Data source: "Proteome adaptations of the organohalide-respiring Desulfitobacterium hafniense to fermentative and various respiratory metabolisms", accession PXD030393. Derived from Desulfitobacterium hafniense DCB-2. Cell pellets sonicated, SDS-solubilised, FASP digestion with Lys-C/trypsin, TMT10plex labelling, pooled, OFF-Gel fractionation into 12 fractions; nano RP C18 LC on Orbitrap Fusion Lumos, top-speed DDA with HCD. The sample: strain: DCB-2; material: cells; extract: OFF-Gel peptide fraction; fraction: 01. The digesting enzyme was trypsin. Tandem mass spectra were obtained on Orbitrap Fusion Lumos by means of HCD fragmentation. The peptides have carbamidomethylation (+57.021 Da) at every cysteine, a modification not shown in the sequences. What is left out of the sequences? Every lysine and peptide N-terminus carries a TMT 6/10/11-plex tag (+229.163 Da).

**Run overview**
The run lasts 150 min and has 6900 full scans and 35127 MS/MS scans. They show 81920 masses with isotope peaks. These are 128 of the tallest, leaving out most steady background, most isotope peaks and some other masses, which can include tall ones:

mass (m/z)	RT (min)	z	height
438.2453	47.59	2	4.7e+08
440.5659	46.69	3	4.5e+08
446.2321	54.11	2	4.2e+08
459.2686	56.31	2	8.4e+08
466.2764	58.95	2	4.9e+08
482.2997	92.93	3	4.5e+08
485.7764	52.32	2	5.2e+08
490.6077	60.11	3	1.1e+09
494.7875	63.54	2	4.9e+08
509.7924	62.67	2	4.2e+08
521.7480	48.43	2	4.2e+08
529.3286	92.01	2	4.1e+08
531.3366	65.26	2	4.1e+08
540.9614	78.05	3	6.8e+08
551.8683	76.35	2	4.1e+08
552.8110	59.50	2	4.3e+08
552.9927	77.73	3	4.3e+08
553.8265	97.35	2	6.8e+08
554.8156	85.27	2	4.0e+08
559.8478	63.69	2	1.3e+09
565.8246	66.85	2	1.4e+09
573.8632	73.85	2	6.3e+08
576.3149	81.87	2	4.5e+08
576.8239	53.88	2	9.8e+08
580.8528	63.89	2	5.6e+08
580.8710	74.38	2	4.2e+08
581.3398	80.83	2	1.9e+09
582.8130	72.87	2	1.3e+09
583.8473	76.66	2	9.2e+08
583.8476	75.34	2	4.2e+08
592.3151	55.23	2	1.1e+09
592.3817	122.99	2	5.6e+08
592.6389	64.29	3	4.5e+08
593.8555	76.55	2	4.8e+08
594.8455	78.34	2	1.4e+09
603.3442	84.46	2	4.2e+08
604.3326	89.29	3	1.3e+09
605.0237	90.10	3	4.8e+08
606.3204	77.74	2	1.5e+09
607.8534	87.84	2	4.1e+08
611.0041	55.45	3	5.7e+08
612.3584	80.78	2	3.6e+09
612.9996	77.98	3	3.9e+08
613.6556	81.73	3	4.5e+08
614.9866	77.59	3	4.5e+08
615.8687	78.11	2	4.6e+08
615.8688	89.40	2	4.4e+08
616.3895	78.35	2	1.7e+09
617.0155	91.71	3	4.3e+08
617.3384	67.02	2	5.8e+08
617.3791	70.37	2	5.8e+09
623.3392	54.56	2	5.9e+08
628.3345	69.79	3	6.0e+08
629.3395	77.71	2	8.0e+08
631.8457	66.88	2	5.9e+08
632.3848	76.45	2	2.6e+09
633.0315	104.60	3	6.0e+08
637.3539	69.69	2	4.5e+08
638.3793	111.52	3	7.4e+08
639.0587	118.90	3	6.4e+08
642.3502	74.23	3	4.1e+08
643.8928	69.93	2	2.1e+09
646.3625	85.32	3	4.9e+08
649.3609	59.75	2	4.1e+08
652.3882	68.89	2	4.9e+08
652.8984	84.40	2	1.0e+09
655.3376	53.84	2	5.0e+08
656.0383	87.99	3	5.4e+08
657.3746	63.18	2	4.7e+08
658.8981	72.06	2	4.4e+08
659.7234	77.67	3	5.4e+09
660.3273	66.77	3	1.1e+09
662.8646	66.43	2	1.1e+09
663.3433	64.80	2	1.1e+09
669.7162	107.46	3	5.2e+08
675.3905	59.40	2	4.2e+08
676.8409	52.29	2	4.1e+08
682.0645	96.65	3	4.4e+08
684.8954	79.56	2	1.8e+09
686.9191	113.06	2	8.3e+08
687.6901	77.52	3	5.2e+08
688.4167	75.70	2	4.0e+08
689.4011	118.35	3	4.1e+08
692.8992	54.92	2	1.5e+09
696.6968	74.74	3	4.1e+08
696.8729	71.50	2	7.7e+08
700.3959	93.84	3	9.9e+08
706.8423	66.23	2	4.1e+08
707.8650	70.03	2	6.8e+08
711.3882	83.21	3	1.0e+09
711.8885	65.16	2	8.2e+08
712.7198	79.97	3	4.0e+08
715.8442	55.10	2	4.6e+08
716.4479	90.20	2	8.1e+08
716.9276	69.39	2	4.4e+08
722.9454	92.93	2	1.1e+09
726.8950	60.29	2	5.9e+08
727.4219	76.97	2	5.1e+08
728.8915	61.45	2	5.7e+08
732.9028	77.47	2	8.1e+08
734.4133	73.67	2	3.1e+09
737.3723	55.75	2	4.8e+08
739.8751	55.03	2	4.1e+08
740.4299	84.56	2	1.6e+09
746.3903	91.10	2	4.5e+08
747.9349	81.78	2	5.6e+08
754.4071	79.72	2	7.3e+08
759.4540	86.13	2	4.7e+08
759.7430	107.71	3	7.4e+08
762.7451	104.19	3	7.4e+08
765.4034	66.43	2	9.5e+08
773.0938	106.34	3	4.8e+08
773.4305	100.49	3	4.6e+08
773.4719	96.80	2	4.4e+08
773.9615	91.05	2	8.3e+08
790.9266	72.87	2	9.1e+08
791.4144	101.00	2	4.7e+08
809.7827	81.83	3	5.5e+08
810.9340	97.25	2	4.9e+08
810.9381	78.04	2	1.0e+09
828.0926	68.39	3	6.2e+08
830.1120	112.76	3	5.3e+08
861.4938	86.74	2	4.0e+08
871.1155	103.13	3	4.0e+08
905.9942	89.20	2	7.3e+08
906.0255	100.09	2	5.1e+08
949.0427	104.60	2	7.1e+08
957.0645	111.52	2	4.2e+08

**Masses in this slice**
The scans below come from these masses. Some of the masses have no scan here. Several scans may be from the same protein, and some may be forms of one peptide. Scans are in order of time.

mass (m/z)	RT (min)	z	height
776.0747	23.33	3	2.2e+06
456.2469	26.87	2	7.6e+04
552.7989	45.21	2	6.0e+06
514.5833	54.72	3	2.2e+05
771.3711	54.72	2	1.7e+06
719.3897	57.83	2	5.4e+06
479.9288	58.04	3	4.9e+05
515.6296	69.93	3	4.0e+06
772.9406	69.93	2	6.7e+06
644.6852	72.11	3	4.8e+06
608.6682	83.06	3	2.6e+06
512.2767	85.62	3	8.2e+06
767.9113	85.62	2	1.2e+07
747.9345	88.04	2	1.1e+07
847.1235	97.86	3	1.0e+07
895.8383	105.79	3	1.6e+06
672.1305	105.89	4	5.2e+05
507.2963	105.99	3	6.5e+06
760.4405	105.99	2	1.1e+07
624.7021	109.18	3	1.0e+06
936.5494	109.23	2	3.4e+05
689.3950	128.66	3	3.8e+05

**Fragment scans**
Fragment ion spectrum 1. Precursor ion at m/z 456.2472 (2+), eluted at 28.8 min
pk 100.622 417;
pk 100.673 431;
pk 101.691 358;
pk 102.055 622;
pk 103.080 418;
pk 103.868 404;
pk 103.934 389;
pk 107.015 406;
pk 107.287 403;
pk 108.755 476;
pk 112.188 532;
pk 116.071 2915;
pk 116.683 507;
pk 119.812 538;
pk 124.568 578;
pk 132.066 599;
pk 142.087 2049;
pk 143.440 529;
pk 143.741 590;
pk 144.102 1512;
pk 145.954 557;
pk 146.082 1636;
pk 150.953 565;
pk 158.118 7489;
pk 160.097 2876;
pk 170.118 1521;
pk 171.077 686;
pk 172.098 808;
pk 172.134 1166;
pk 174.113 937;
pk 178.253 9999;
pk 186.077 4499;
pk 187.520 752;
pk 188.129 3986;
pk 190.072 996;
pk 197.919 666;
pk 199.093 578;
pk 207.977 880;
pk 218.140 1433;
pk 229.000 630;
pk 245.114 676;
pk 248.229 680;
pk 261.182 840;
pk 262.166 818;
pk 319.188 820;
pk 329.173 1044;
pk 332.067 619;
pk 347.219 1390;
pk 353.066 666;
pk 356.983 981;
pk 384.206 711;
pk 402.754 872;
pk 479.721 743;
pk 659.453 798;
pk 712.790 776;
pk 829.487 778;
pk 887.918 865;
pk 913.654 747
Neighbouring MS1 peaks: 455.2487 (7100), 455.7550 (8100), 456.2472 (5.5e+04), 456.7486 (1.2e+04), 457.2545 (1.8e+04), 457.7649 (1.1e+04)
Matches: unidentified

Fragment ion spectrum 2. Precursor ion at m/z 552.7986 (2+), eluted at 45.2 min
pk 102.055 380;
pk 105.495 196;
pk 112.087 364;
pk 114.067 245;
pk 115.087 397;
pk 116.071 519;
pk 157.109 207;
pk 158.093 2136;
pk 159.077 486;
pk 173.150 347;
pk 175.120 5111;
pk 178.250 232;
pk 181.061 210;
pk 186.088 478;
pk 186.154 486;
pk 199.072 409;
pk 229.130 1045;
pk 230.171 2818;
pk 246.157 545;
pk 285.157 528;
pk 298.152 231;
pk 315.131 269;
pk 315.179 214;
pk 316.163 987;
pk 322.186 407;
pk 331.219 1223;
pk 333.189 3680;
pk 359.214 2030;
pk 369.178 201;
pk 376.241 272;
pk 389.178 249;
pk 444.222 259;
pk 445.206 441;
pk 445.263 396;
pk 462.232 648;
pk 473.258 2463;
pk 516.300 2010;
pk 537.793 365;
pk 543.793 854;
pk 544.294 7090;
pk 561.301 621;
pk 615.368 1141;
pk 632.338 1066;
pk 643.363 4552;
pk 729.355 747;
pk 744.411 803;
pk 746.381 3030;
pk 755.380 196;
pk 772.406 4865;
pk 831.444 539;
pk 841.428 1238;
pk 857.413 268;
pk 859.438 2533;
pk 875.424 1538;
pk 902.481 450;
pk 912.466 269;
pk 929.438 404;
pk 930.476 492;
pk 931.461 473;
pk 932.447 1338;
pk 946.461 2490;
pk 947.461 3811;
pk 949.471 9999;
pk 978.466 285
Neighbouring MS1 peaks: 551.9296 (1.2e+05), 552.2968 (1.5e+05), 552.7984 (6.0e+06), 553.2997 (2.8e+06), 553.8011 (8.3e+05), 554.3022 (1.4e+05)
Matches:
  ENAVESAR (confidence 99%)
Ions assigned: y1 +R at 175.12; y2 +A at 246.16; y3 +S at 333.19; y4 +E at 462.23; y5 +V at 561.30; y6 +A at 632.34; y7 +N at 746.38; b1 +E at 359.21; b2 +N at 473.26; b3 +A at 544.29; b4 +V at 643.36; b5 +E at 772.41; b6 +S at 859.44; b7 +A at 930.48; y1-H2O at 157.11; y1-NH3 at 158.09; y2-NH3 at 229.13; y3-H2O at 315.18; y3-NH3 at 316.16; y4-H2O at 444.22; y4-NH3 at 445.21; y7-NH3 at 729.36; b5-NH3 at 755.38; b6-H2O at 841.43; b7-H2O at 912.47; a1 at 331.22; a2 at 445.26; a3 at 516.30; a4 at 615.37; a5 at 744.41; a6 at 831.44; a7 at 902.48; parent-H2O^2 at 543.79; int. SA at 159.08; int. NA at 186.09; int. NAV at 285.16; E immonium at 102.06; R-NH3 immonium at 112.09; intact tag at 230.17

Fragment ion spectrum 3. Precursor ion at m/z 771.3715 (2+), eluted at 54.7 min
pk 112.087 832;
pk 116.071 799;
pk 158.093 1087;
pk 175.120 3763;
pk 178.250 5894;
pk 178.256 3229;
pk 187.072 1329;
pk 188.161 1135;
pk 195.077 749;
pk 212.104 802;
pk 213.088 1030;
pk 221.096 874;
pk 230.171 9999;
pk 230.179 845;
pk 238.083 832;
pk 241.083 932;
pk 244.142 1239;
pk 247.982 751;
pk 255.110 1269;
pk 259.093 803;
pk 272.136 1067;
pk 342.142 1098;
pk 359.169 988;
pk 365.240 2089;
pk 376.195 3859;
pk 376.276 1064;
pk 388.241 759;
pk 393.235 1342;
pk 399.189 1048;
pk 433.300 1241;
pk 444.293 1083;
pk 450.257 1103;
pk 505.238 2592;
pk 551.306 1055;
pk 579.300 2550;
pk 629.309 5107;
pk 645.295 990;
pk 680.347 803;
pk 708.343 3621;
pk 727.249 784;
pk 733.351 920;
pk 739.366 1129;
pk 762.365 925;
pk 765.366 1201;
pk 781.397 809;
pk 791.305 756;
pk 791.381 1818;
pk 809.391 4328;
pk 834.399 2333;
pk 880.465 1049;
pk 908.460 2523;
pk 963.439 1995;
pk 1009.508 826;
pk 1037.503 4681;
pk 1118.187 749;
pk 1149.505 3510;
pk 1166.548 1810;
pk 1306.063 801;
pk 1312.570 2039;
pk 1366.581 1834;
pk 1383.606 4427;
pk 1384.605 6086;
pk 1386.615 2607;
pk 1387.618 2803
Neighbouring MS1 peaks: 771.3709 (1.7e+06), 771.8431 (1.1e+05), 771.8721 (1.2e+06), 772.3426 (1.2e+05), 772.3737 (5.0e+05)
Matches:
  YGEETVEESNR (confidence 99%)
Ions assigned: y1 +R at 175.12; y3 +SN at 376.20; y4 +E at 505.24; y6 +VE at 733.35; y7 +T at 834.40; y8 +E at 963.44; y10 +GE at 1149.51; b1 +Y at 393.24; b2 +G at 450.26; b3 +E at 579.30; b4 +E at 708.34; b5 +T at 809.39; b6 +V at 908.46; b7 +E at 1037.50; b8 +E at 1166.55; y1-NH3 at 158.09; y2-NH3 at 272.14; y3-NH3 at 359.17; b5-H2O at 791.38; a1 at 365.24; a3 at 551.31; a4 at 680.35; a5 at 781.40; a6 at 880.47; a7 at 1009.51; parent-H2O^2 at 762.37; int. GE at 187.07; int. EE-H2O at 241.08; int. EE at 259.09; R-NH3 immonium at 112.09; intact tag at 230.17

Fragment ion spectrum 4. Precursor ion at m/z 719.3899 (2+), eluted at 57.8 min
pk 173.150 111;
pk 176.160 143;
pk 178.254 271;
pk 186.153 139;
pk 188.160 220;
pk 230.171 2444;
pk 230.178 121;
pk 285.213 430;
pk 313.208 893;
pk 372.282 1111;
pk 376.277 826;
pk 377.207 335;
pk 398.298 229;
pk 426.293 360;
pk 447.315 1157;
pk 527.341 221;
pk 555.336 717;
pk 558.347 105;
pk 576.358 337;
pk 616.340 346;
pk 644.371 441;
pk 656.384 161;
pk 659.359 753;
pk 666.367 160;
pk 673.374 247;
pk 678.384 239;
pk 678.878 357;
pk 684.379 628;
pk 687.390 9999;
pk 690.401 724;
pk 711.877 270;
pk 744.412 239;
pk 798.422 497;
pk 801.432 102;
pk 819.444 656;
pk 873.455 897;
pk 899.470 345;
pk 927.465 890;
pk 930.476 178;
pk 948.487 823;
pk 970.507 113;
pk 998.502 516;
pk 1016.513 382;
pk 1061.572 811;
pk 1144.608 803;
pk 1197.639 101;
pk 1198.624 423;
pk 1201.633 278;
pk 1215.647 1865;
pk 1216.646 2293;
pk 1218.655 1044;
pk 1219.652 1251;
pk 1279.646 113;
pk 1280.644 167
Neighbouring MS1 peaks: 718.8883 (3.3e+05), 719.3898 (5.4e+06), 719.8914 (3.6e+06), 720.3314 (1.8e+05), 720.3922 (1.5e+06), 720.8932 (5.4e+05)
Matches:
  M(ox)IEENEAK (confidence 99%)
Ions assigned: y1 +K at 376.28; y2 +A at 447.32; y3 +E at 576.36; y4 +N at 690.40; y5 +E at 819.44; y6 +E at 948.49; y7 +I at 1061.57; b1 +M(ox) at 377.21; y3-H2O at 558.35; y4-NH3 at 673.37; y5-H2O at 801.43; y6-H2O at 930.48; b2-CH4SO at 426.29; b3-CH4SO at 555.34; b4-CH4SO at 684.38; b5-CH4SO at 798.42; b6-CH4SO at 927.47; b7-CH4SO at 998.50; parent-CH4SO^2 at 687.39; intact tag at 230.17

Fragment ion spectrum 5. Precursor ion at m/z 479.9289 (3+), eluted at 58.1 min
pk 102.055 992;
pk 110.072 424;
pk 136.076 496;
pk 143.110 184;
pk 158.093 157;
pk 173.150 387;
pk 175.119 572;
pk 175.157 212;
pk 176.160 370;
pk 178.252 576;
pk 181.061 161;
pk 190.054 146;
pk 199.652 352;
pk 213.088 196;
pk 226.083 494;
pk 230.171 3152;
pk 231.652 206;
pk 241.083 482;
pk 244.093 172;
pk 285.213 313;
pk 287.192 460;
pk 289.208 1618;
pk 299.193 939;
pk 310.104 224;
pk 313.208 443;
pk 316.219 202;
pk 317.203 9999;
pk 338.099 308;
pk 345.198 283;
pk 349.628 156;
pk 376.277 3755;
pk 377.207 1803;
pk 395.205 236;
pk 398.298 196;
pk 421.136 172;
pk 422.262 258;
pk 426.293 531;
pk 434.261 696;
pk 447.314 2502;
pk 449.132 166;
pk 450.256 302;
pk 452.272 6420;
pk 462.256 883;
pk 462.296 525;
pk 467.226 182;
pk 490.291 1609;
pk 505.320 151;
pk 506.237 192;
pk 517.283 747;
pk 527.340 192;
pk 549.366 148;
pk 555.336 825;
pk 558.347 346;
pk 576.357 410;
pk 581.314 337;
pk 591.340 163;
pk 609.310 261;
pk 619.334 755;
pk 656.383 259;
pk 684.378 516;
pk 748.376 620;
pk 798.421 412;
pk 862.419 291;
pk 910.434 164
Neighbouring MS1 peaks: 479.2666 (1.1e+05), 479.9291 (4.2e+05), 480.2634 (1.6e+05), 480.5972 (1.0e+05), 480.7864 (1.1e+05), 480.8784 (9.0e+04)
Same neutral mass as scan 4, at another charge and at about the same time. Shared peaks include scan 4's b1, y1, y2 and y3.
Matches:
  M(ox)IEENEAK (confidence 99%)
Ions assigned: y1 +K at 376.28; y2 +A at 447.31; y3 +E at 576.36; b1 +M(ox) at 377.21; b2 +I at 490.29; b3 +E at 619.33; b4 +E at 748.38; b5 +N at 862.42; y3-H2O at 558.35; b2-CH4SO at 426.29; b3-CH4SO at 555.34; b4-CH4SO at 684.38; b5-CH4SO at 798.42; a2 at 462.30; a3 at 591.34; E immonium at 102.06; intact tag at 230.17

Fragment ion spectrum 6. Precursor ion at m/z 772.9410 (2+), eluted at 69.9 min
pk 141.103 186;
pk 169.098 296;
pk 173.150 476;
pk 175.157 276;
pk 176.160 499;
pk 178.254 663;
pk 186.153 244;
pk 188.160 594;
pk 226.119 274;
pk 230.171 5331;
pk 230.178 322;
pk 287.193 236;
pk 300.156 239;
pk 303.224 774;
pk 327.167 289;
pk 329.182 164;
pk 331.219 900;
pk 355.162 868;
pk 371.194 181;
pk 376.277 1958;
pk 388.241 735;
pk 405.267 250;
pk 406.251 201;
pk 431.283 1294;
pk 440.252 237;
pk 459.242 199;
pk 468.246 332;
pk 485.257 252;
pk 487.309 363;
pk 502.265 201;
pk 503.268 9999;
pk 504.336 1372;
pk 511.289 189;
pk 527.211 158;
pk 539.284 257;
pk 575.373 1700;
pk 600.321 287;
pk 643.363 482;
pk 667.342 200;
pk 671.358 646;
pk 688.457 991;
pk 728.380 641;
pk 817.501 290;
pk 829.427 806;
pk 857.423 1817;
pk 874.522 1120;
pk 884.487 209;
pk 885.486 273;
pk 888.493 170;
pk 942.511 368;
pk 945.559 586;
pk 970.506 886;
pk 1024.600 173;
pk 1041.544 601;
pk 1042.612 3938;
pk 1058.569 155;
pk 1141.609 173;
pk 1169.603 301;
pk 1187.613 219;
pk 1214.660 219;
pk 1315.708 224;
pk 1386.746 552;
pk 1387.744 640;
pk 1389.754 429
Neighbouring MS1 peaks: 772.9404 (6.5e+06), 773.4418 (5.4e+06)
Matches:
  TGDPAGELAQK (confidence 99%)
Ions assigned: y1 +K at 376.28; y2 +Q at 504.34; y3 +A at 575.37; y4 +L at 688.46; y5 +E at 817.50; y6 +G at 874.52; y7 +A at 945.56; y8 +P at 1042.61; y10 +GD at 1214.66; b1 +T at 331.22; b2 +G at 388.24; b3 +D at 503.27; b4 +P at 600.32; b5 +A at 671.36; b6 +G at 728.38; b7 +E at 857.42; b8 +L at 970.51; b9 +A at 1041.54; b10 +Q at 1169.60; y2-NH3 at 487.31; y8-H2O at 1024.60; b3-H2O at 485.26; a1 at 303.22; a5 at 643.36; a7 at 829.43; a8 at 942.51; a10 at 1141.61; int. PA-CO at 141.10; int. PA at 169.10; int. PAG at 226.12; int. GEL at 300.16; int. PAGE at 355.16; int. AGEL at 371.19; int. PAGEL at 468.25; int. PAGELA at 539.28; intact tag at 230.17

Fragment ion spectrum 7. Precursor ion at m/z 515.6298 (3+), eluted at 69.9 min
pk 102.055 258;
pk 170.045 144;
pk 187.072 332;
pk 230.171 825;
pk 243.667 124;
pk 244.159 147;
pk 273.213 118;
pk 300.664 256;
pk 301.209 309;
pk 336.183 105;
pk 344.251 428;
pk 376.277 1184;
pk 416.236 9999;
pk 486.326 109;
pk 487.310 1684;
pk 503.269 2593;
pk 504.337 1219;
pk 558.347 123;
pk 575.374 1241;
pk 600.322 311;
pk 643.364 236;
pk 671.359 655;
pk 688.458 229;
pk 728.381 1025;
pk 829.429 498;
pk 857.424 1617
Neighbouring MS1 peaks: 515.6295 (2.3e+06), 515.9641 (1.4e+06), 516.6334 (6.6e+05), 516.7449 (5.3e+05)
Same neutral mass as scan 6, at another charge and at about the same time. Shared peaks include that scan's b4, b5, b6, b7, y1, y2, y3 and y4.
Matches:
  TGDPAGELAQK (confidence 99%)
Ions assigned: y1 +K at 376.28; y2 +Q at 504.34; y3 +A at 575.37; y4 +L at 688.46; b3 +TGD at 503.27; b4 +P at 600.32; b5 +A at 671.36; b6 +G at 728.38; b7 +E at 857.42; y2-H2O at 486.33; y2-NH3 at 487.31; y2-NH3^2 at 244.16; y3-NH3 at 558.35; a5 at 643.36; a7 at 829.43; int. GE at 187.07; E immonium at 102.06; intact tag at 230.17

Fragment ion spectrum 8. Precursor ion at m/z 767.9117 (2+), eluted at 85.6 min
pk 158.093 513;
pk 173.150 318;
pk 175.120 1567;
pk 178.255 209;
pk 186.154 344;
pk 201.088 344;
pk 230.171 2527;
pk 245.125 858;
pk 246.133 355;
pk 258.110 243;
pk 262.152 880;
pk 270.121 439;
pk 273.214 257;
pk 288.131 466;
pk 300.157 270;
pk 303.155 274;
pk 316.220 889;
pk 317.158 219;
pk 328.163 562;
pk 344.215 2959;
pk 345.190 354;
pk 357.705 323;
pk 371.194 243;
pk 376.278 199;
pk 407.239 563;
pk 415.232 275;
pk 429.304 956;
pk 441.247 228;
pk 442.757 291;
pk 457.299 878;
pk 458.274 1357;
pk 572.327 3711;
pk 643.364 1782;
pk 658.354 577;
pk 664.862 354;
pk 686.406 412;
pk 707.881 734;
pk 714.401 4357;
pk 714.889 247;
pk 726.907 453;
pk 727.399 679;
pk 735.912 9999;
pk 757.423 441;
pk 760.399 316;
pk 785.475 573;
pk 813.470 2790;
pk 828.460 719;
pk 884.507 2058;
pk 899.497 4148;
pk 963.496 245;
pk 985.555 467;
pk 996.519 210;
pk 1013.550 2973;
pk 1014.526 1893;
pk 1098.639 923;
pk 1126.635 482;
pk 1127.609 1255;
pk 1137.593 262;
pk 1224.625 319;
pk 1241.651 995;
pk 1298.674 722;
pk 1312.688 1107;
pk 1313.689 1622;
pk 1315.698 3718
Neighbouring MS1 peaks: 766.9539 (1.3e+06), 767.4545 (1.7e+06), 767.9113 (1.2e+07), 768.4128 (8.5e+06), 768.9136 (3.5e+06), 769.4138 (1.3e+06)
Matches:
  NIDAAVAEIM(ox)SR (confidence 99%)
Ions assigned: y1 +R at 175.12; y2 +S at 262.15; y9 at 963.50; b1 +N at 344.22; b2 +I at 457.30; b3 +D at 572.33; b4 +A at 643.36; b5 +A at 714.40; b6 +V at 813.47; b7 +A at 884.51; b8 +E at 1013.55; b9 +I at 1126.64; y1-NH3 at 158.09; y2-NH3 at 245.13; y3-CH4SO at 345.19; y4-CH4SO at 458.27; y6-CH4SO at 658.35; y7-CH4SO at 757.42; y8-CH4SO at 828.46; y9-CH4SO at 899.50; y10-CH4SO at 1014.53; y11-CH4SO at 1127.61; b8-NH3 at 996.52; a1 at 316.22; a2 at 429.30; a5 at 686.41; a6 at 785.48; a8 at 985.56; a9 at 1098.64; parent-CH4SO^2 at 735.91; int. DAA at 258.11; int. IDA at 300.16; int. IDAA at 371.19; intact tag at 230.17

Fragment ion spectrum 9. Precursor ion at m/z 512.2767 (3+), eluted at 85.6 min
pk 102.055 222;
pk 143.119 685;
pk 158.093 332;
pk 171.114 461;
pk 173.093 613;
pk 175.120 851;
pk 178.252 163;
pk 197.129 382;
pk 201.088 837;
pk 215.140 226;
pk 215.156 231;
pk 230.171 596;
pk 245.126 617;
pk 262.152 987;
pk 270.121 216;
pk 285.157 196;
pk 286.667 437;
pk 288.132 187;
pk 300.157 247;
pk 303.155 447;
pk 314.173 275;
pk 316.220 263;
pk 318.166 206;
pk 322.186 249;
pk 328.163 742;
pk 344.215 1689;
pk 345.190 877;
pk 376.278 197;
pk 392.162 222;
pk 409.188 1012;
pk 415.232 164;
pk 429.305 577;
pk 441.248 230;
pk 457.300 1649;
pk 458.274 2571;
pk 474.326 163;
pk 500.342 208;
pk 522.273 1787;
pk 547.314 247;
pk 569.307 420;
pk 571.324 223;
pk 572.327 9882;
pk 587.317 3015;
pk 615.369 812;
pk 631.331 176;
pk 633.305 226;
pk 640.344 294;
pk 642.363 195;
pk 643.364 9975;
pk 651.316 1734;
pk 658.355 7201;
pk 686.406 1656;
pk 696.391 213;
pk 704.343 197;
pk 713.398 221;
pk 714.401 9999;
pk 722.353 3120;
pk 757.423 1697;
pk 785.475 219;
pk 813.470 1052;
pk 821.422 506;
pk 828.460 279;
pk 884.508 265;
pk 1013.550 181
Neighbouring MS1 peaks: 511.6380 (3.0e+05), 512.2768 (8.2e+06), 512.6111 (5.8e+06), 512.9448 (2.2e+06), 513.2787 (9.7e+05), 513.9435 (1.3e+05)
Same neutral mass as scan 8, in a different charge state and at about the same time. Recurring here: that scan's b3, b4, b5, b6, b7, b8, y1 and y2.
Matches:
  NIDAAVAEIM(ox)SR (confidence 99%)
Ions assigned: y1 +R at 175.12; y2 +S at 262.15; y3 +M(ox) at 409.19; y4 +I at 522.27; y5 +E at 651.32; y6 +A at 722.35; y7 +V at 821.42; b1 +N at 344.22; b2 +I at 457.30; b3 +D at 572.33; b4 +A at 643.36; b5 +A at 714.40; b6 +V at 813.47; b7 +A at 884.51; b8 +E at 1013.55; y1-NH3 at 158.09; y2-NH3 at 245.13; y3-CH4SO at 345.19; y3-NH3 at 392.16; y4-CH4SO at 458.27; y5-CH4SO at 587.32; y5-H2O at 633.31; y6-CH4SO at 658.36; y6-H2O at 704.34; y7-CH4SO at 757.42; y8-CH4SO at 828.46; b5-H2O at 696.39; a1 at 316.22; a2 at 429.31; a4 at 615.37; a5 at 686.41; a6 at 785.48; int. AV-CO at 143.12; int. AV at 171.11; int. AE-CO at 173.09; int. AE at 201.09; int. IDA at 300.16; int. AEI at 314.17; E immonium at 102.06; intact tag at 230.17

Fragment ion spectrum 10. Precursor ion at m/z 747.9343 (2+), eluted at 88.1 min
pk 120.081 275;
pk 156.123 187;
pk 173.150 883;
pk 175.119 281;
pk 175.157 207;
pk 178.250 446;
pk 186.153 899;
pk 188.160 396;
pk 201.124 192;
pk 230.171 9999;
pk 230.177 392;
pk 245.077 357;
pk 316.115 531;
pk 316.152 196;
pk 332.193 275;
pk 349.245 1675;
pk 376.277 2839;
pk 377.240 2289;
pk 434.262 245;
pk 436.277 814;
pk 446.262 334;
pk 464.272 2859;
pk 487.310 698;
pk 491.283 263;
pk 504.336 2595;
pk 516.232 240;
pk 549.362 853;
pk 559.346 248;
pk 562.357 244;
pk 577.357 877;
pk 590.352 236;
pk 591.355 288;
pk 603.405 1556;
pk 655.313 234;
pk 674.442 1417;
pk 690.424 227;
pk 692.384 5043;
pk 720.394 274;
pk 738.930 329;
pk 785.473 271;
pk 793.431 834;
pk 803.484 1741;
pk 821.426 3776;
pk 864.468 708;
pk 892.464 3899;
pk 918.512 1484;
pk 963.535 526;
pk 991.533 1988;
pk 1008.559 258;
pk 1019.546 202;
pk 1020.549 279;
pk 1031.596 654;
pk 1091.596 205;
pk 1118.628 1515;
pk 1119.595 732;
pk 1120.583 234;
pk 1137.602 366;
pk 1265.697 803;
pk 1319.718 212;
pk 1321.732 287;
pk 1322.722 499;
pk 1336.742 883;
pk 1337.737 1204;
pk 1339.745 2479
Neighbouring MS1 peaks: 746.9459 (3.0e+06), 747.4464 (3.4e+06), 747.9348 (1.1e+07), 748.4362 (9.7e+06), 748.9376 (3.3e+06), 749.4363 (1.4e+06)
Matches:
  FSIDEAVQK (confidence 99%)
Ions assigned: y1 +K at 376.28; y2 +Q at 504.34; y3 +V at 603.41; y4 +A at 674.44; y5 +E at 803.48; y6 +D at 918.51; y7 +I at 1031.60; y8 +S at 1118.63; b1 +F at 377.24; b2 +S at 464.27; b3 +I at 577.36; b4 +D at 692.38; b5 +E at 821.43; b6 +A at 892.46; b7 +V at 991.53; b8 +Q at 1119.60; y2-NH3 at 487.31; y5-H2O at 785.47; b2-H2O at 446.26; b3-H2O at 559.35; a1 at 349.25; a2 at 436.28; a3 at 549.36; a5 at 793.43; a6 at 864.47; a7 at 963.54; a8 at 1091.60; parent-H2O^2 at 738.93; int. SI at 201.12; int. DE at 245.08; int. DEA at 316.12; int. SID at 316.15; F immonium at 120.08; intact tag at 230.17

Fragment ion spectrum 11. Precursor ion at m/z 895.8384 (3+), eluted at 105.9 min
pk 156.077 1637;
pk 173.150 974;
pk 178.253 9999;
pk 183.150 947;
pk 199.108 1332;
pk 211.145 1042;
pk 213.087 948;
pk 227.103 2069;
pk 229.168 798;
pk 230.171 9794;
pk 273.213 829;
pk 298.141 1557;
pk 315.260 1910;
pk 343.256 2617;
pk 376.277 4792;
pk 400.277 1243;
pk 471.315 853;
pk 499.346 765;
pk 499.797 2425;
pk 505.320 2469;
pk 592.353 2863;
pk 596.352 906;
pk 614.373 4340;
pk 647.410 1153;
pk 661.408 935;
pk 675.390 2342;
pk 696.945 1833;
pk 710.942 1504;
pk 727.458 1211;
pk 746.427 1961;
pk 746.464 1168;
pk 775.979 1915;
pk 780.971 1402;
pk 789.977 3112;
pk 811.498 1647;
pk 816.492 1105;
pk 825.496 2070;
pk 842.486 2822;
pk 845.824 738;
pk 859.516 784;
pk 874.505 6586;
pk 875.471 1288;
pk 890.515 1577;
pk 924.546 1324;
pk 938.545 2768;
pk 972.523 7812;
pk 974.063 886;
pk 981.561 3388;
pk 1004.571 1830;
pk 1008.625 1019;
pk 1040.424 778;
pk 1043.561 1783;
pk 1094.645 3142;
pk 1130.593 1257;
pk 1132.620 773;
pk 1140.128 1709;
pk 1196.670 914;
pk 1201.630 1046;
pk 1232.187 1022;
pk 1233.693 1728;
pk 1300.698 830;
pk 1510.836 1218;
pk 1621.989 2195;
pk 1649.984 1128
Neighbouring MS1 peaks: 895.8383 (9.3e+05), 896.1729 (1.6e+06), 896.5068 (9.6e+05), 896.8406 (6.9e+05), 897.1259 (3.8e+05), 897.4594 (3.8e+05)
Matches:
  LGVDLDRLPLVASAPEAM(ox)SEK (confidence 99%)
Ions assigned: y1 +K at 376.28; y2 +E at 505.32; y3 +S at 592.35; b1 +L at 343.26; b2 +G at 400.28; b3 +V at 499.35; b4 +D at 614.37; b5 +L at 727.46; b6 +D at 842.49; b7^2 +R at 499.80; b10^2 +LPL at 661.41; b11^2 +V at 710.94; b12^2 +A at 746.46; b13^2 +S at 789.98; b14 +A at 1649.98; b14^2 at 825.50; b16^2 +PE at 938.55; b17^2 +A at 974.06; y4-CH4SO at 675.39; y5-CH4SO at 746.43; y6-CH4SO at 875.47; y7-CH4SO at 972.52; y8-CH4SO at 1043.56; y9-CH4SO at 1130.59; y10-CH4SO at 1201.63; y11-CH4SO at 1300.70; y13-CH4SO at 1510.84; b7-NH3 at 981.56; b8-NH3 at 1094.65; b13-H2O^2 at 780.97; b14-H2O^2 at 816.49; a1 at 315.26; a14 at 1621.99; parent-CH4SO^3 at 874.51; int. APE at 298.14; intact tag at 230.17

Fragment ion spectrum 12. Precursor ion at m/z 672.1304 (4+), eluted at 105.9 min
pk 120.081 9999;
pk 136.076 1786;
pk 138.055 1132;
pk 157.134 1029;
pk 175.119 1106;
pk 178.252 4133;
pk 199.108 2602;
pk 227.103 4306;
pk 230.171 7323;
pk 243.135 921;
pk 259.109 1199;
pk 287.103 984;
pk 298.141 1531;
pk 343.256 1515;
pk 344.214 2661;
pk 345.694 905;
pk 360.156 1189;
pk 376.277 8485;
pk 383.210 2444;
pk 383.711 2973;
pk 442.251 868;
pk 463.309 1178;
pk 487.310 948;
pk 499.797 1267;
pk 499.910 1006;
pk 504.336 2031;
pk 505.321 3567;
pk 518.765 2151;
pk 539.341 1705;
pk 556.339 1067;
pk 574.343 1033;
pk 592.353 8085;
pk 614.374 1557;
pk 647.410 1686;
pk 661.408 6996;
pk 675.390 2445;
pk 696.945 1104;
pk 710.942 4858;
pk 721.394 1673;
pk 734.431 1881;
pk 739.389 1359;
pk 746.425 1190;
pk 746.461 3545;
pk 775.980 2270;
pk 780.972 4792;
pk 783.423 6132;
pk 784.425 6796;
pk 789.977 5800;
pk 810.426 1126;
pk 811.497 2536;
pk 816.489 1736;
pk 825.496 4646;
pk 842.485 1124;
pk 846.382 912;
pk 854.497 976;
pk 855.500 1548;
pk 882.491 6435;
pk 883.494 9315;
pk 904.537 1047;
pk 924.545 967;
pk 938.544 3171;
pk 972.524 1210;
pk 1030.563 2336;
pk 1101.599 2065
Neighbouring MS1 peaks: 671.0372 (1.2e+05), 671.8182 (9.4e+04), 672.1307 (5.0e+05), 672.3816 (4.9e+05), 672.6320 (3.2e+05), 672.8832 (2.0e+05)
Same neutral mass as scan 11, at another charge and at about the same time. The peaks in common include that scan's b11^2, b12^2, b13^2, b14^2, b16^2, y1, y2 and y3.
Matches:
  LGVDLDRLPLVASAPEAM(ox)SEK (confidence 99%)
Ions assigned: y1 +K at 376.28; y2 +E at 505.32; y3 +S at 592.35; y4 +M(ox) at 739.39; y5 +A at 810.43; y7^2 +PE at 518.77; b1 +L at 343.26; b4 +GVD at 614.37; b6 +LD at 842.49; b7^2 +R at 499.80; b8^2 +L at 556.34; b10^2 +PL at 661.41; b11^2 +V at 710.94; b12^2 +A at 746.46; b13^2 +S at 789.98; b14^2 +A at 825.50; b16^2 +PE at 938.54; y2-H2O at 487.31; y3-H2O at 574.34; y4-CH4SO at 675.39; y5-CH4SO at 746.43; y7-CH4SO at 972.52; b13-H2O^2 at 780.97; b14-H2O^2 at 816.49; int. APE at 298.14; intact tag at 230.17

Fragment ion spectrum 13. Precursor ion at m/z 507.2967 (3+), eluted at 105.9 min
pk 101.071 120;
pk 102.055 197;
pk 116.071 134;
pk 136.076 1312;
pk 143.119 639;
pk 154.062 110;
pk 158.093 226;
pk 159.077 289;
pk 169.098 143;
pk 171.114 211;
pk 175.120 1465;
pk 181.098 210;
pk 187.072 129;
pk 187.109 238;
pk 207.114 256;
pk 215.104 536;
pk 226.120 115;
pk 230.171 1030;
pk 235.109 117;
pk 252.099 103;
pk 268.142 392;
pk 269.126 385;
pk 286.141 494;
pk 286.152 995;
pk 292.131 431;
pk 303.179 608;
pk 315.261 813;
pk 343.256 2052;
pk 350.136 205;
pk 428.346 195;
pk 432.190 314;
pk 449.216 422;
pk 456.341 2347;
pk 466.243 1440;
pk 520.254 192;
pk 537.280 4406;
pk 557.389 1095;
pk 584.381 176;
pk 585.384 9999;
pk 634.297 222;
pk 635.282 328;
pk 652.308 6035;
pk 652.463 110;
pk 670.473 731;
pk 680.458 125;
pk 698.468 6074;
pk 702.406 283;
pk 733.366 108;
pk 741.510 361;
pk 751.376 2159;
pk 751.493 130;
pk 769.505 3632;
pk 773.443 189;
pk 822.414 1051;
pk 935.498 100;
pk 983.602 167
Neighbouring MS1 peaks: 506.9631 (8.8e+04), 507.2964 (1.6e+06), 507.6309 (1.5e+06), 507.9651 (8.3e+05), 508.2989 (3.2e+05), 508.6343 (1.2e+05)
Matches:
  ILELAVDAYQR (confidence 99%)
Ions assigned: y1 +R at 175.12; y2 +Q at 303.18; y3 +Y at 466.24; y4 +A at 537.28; y5 +D at 652.31; y6 +V at 751.38; y7 +A at 822.41; y8 +L at 935.50; b1 +I at 343.26; b2 +L at 456.34; b3 +E at 585.38; b4 +L at 698.47; b5 +A at 769.51; b7 +VD at 983.60; y1-NH3 at 158.09; y2-NH3 at 286.15; y3-NH3 at 449.22; y4-NH3 at 520.25; y5-H2O at 634.30; y5-NH3 at 635.28; y6-H2O at 733.37; b4-H2O at 680.46; b5-H2O at 751.49; a1 at 315.26; a2 at 428.35; a3 at 557.39; a4 at 670.47; a5 at 741.51; int. AV-CO at 143.12; int. DA-CO at 159.08; int. AV at 171.11; int. DA at 187.07; int. VD-CO at 187.11; int. AY-CO at 207.11; int. VD at 215.10; int. AY at 235.11; int. AVD at 286.14; int. YQ at 292.13; int. DAY at 350.14; Q immonium at 101.07; E immonium at 102.06; Y immonium at 136.08; intact tag at 230.17

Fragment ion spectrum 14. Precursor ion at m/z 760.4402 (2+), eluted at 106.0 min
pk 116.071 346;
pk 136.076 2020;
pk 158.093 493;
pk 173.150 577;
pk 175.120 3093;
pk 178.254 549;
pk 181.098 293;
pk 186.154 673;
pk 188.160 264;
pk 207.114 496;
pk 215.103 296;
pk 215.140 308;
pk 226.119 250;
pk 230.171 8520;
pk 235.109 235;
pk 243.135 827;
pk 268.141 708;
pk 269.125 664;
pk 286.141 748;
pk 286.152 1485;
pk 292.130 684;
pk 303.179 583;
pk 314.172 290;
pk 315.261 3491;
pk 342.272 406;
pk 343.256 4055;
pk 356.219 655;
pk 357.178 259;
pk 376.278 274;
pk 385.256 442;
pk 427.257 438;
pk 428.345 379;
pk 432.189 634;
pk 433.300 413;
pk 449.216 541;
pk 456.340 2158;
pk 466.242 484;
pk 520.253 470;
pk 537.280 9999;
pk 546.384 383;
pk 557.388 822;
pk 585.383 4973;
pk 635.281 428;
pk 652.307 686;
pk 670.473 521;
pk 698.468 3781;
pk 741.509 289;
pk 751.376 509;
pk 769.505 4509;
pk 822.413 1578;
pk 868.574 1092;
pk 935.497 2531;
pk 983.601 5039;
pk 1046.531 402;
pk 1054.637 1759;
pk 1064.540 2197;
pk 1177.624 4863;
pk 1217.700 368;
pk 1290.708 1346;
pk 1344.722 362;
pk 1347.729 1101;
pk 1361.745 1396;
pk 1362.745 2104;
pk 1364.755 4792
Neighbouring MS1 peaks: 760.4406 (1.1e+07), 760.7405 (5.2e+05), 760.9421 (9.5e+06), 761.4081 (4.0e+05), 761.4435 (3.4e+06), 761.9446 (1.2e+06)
Same neutral mass as scan 13, at another charge and at about the same time. Recurring here: scan 13's y1, y2, y3, y4, y5, y6, y7 and y8.
Matches:
  ILELAVDAYQR (confidence 99%)
Ions assigned: y1 +R at 175.12; y2 +Q at 303.18; y3 +Y at 466.24; y4 +A at 537.28; y5 +D at 652.31; y6 +V at 751.38; y7 +A at 822.41; y8 +L at 935.50; y9 +E at 1064.54; y10 +L at 1177.62; b1 +I at 343.26; b2 +L at 456.34; b3 +E at 585.38; b4 +L at 698.47; b5 +A at 769.51; b6 +V at 868.57; b7 +D at 983.60; b8 +A at 1054.64; b9 +Y at 1217.70; y1-NH3 at 158.09; y2-NH3 at 286.15; y3-NH3 at 449.22; y4-NH3 at 520.25; y5-NH3 at 635.28; y9-H2O at 1046.53; a1 at 315.26; a2 at 428.35; a3 at 557.39; a4 at 670.47; a5 at 741.51; int. AY-CO at 207.11; int. VD at 215.10; int. LE-CO at 215.14; int. AY at 235.11; int. LE at 243.14; int. AVD at 286.14; int. YQ at 292.13; int. ELA at 314.17; int. LEL at 356.22; int. AVDA at 357.18; int. LELA at 427.26; Y immonium at 136.08; intact tag at 230.17

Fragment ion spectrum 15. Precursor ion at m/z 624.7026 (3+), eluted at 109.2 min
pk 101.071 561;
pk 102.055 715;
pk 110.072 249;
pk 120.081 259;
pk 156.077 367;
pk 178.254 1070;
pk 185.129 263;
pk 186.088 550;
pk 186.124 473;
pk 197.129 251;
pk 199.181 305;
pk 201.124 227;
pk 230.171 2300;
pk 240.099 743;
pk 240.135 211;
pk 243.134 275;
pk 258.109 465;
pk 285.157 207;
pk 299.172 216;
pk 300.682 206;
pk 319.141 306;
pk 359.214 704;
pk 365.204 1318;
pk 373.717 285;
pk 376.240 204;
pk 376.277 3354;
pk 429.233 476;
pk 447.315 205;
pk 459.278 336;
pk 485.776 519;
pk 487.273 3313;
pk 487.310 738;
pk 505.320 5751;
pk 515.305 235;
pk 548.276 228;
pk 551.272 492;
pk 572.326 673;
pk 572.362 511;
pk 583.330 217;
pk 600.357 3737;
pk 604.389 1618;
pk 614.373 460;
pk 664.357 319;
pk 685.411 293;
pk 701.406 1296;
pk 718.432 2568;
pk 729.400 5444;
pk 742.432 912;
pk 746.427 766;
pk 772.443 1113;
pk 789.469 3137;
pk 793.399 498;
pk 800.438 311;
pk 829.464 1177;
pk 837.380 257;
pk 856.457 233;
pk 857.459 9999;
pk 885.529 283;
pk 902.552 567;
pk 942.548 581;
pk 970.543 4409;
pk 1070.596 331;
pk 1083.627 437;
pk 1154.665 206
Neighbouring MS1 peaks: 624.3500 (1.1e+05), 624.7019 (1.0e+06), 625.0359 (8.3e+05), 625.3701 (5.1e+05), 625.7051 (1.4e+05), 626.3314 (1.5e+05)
Matches:
  EQLEQLIANVEK (confidence 99%)
Ions assigned: y1 +K at 376.28; y2 +E at 505.32; y3 +V at 604.39; y4 +N at 718.43; y5 +A at 789.47; y6 +I at 902.55; b1 +E at 359.21; b2 +Q at 487.27; b3 +L at 600.36; b4 +E at 729.40; b5 +Q at 857.46; b6 +L at 970.54; b7 +I at 1083.63; b8 +A at 1154.67; y2-H2O at 487.31; y4-NH3 at 701.41; y5-NH3 at 772.44; y6-NH3 at 885.53; b3-NH3 at 583.33; a2 at 459.28; a3 at 572.36; a5 at 829.46; a6 at 942.55; int. IA at 185.13; int. AN at 186.09; int. EQ-H2O at 240.10; int. LE at 243.13; int. EQ at 258.11; int. ANV at 285.16; int. IAN at 299.17; Q immonium at 101.07; E immonium at 102.06; intact tag at 230.17

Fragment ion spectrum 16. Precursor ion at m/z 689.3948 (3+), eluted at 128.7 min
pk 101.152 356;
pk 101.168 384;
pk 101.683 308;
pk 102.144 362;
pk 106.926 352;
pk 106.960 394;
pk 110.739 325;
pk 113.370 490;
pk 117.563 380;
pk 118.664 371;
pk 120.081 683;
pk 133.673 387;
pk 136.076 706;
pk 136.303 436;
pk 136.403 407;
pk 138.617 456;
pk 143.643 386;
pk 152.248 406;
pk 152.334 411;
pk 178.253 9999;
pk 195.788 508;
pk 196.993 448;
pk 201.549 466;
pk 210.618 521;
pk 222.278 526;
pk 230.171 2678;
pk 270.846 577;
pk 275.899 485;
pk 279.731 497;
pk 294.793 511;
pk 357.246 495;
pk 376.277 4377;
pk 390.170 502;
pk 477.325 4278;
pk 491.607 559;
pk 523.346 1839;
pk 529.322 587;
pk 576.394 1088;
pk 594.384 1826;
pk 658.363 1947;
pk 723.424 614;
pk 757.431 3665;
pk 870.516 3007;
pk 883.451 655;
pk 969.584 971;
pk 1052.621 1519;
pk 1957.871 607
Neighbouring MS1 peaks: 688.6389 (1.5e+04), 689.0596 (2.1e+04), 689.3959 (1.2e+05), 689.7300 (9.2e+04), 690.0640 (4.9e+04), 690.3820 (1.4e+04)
Matches:
  LGEEVLVTLCEAFK (confidence 99%)
Ions assigned: y1 +K at 376.28; y2 +F at 523.35; y3 +A at 594.38; y4 +E at 723.42; y5 +C at 883.45; b3 +LGE at 529.32; b4 +E at 658.36; b5 +V at 757.43; b6 +L at 870.52; b7 +V at 969.58; b8-H2O at 1052.62; F immonium at 120.08; intact tag at 230.17

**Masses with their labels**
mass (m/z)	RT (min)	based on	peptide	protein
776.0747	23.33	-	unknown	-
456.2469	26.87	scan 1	unknown	-
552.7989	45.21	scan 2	ENAVESAR	Carbon monoxide dehydrogenase (B8FRP8)
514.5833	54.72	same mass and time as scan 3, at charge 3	YGEETVEESNR	Transcriptional regulator, MerR family (B8FZR9)
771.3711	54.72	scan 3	YGEETVEESNR	Transcriptional regulator, MerR family (B8FZR9)
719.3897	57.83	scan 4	M(ox)IEENEAK	Transcriptional regulator, MerR family (B8FZR9)
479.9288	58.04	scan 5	M(ox)IEENEAK	Transcriptional regulator, MerR family (B8FZR9)
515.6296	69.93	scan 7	TGDPAGELAQK	Transcriptional regulator, MerR family (B8FZR9)
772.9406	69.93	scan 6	TGDPAGELAQK	Transcriptional regulator, MerR family (B8FZR9)
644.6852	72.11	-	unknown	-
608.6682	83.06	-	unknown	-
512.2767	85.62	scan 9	NIDAAVAEIM(ox)SR	Carbon monoxide dehydrogenase (B8FRP8)
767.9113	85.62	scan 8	NIDAAVAEIM(ox)SR	Carbon monoxide dehydrogenase (B8FRP8)
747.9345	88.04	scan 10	FSIDEAVQK	Carbon monoxide dehydrogenase (B8FRP8)
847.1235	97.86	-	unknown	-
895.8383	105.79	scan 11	LGVDLDRLPLVASAPEAM(ox)SEK	Carbon monoxide dehydrogenase (B8FRP8)
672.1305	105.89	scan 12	LGVDLDRLPLVASAPEAM(ox)SEK	Carbon monoxide dehydrogenase (B8FRP8)
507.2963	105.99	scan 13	ILELAVDAYQR	Carbon monoxide dehydrogenase (B8FRP8)
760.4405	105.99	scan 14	ILELAVDAYQR	Carbon monoxide dehydrogenase (B8FRP8)
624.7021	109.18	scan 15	EQLEQLIANVEK	Transcriptional regulator, MerR family (B8FZR9)
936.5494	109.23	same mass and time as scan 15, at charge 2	EQLEQLIANVEK	Transcriptional regulator, MerR family (B8FZR9)
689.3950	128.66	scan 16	LGEEVLVTLCEAFK	Transcriptional regulator, MerR family (B8FZR9)

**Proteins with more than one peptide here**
- Scans 2, 8, 9, 10, 11, 12, 13 and 14: 5 peptides of Carbon monoxide dehydrogenase (Dhaf_3792, B8FRP8). These scans cover residues 5-13, 185-196, 370-377, 379-389 and 544-564 of its 635 residues.
- Scans 3, 4, 5, 6, 7, 15 and 16: 5 peptides of Transcriptional regulator, MerR family (Dhaf_1083, B8FZR9). These scans cover residues 92-103, 127-134, 143-153 and 169-193 of its 254 residues.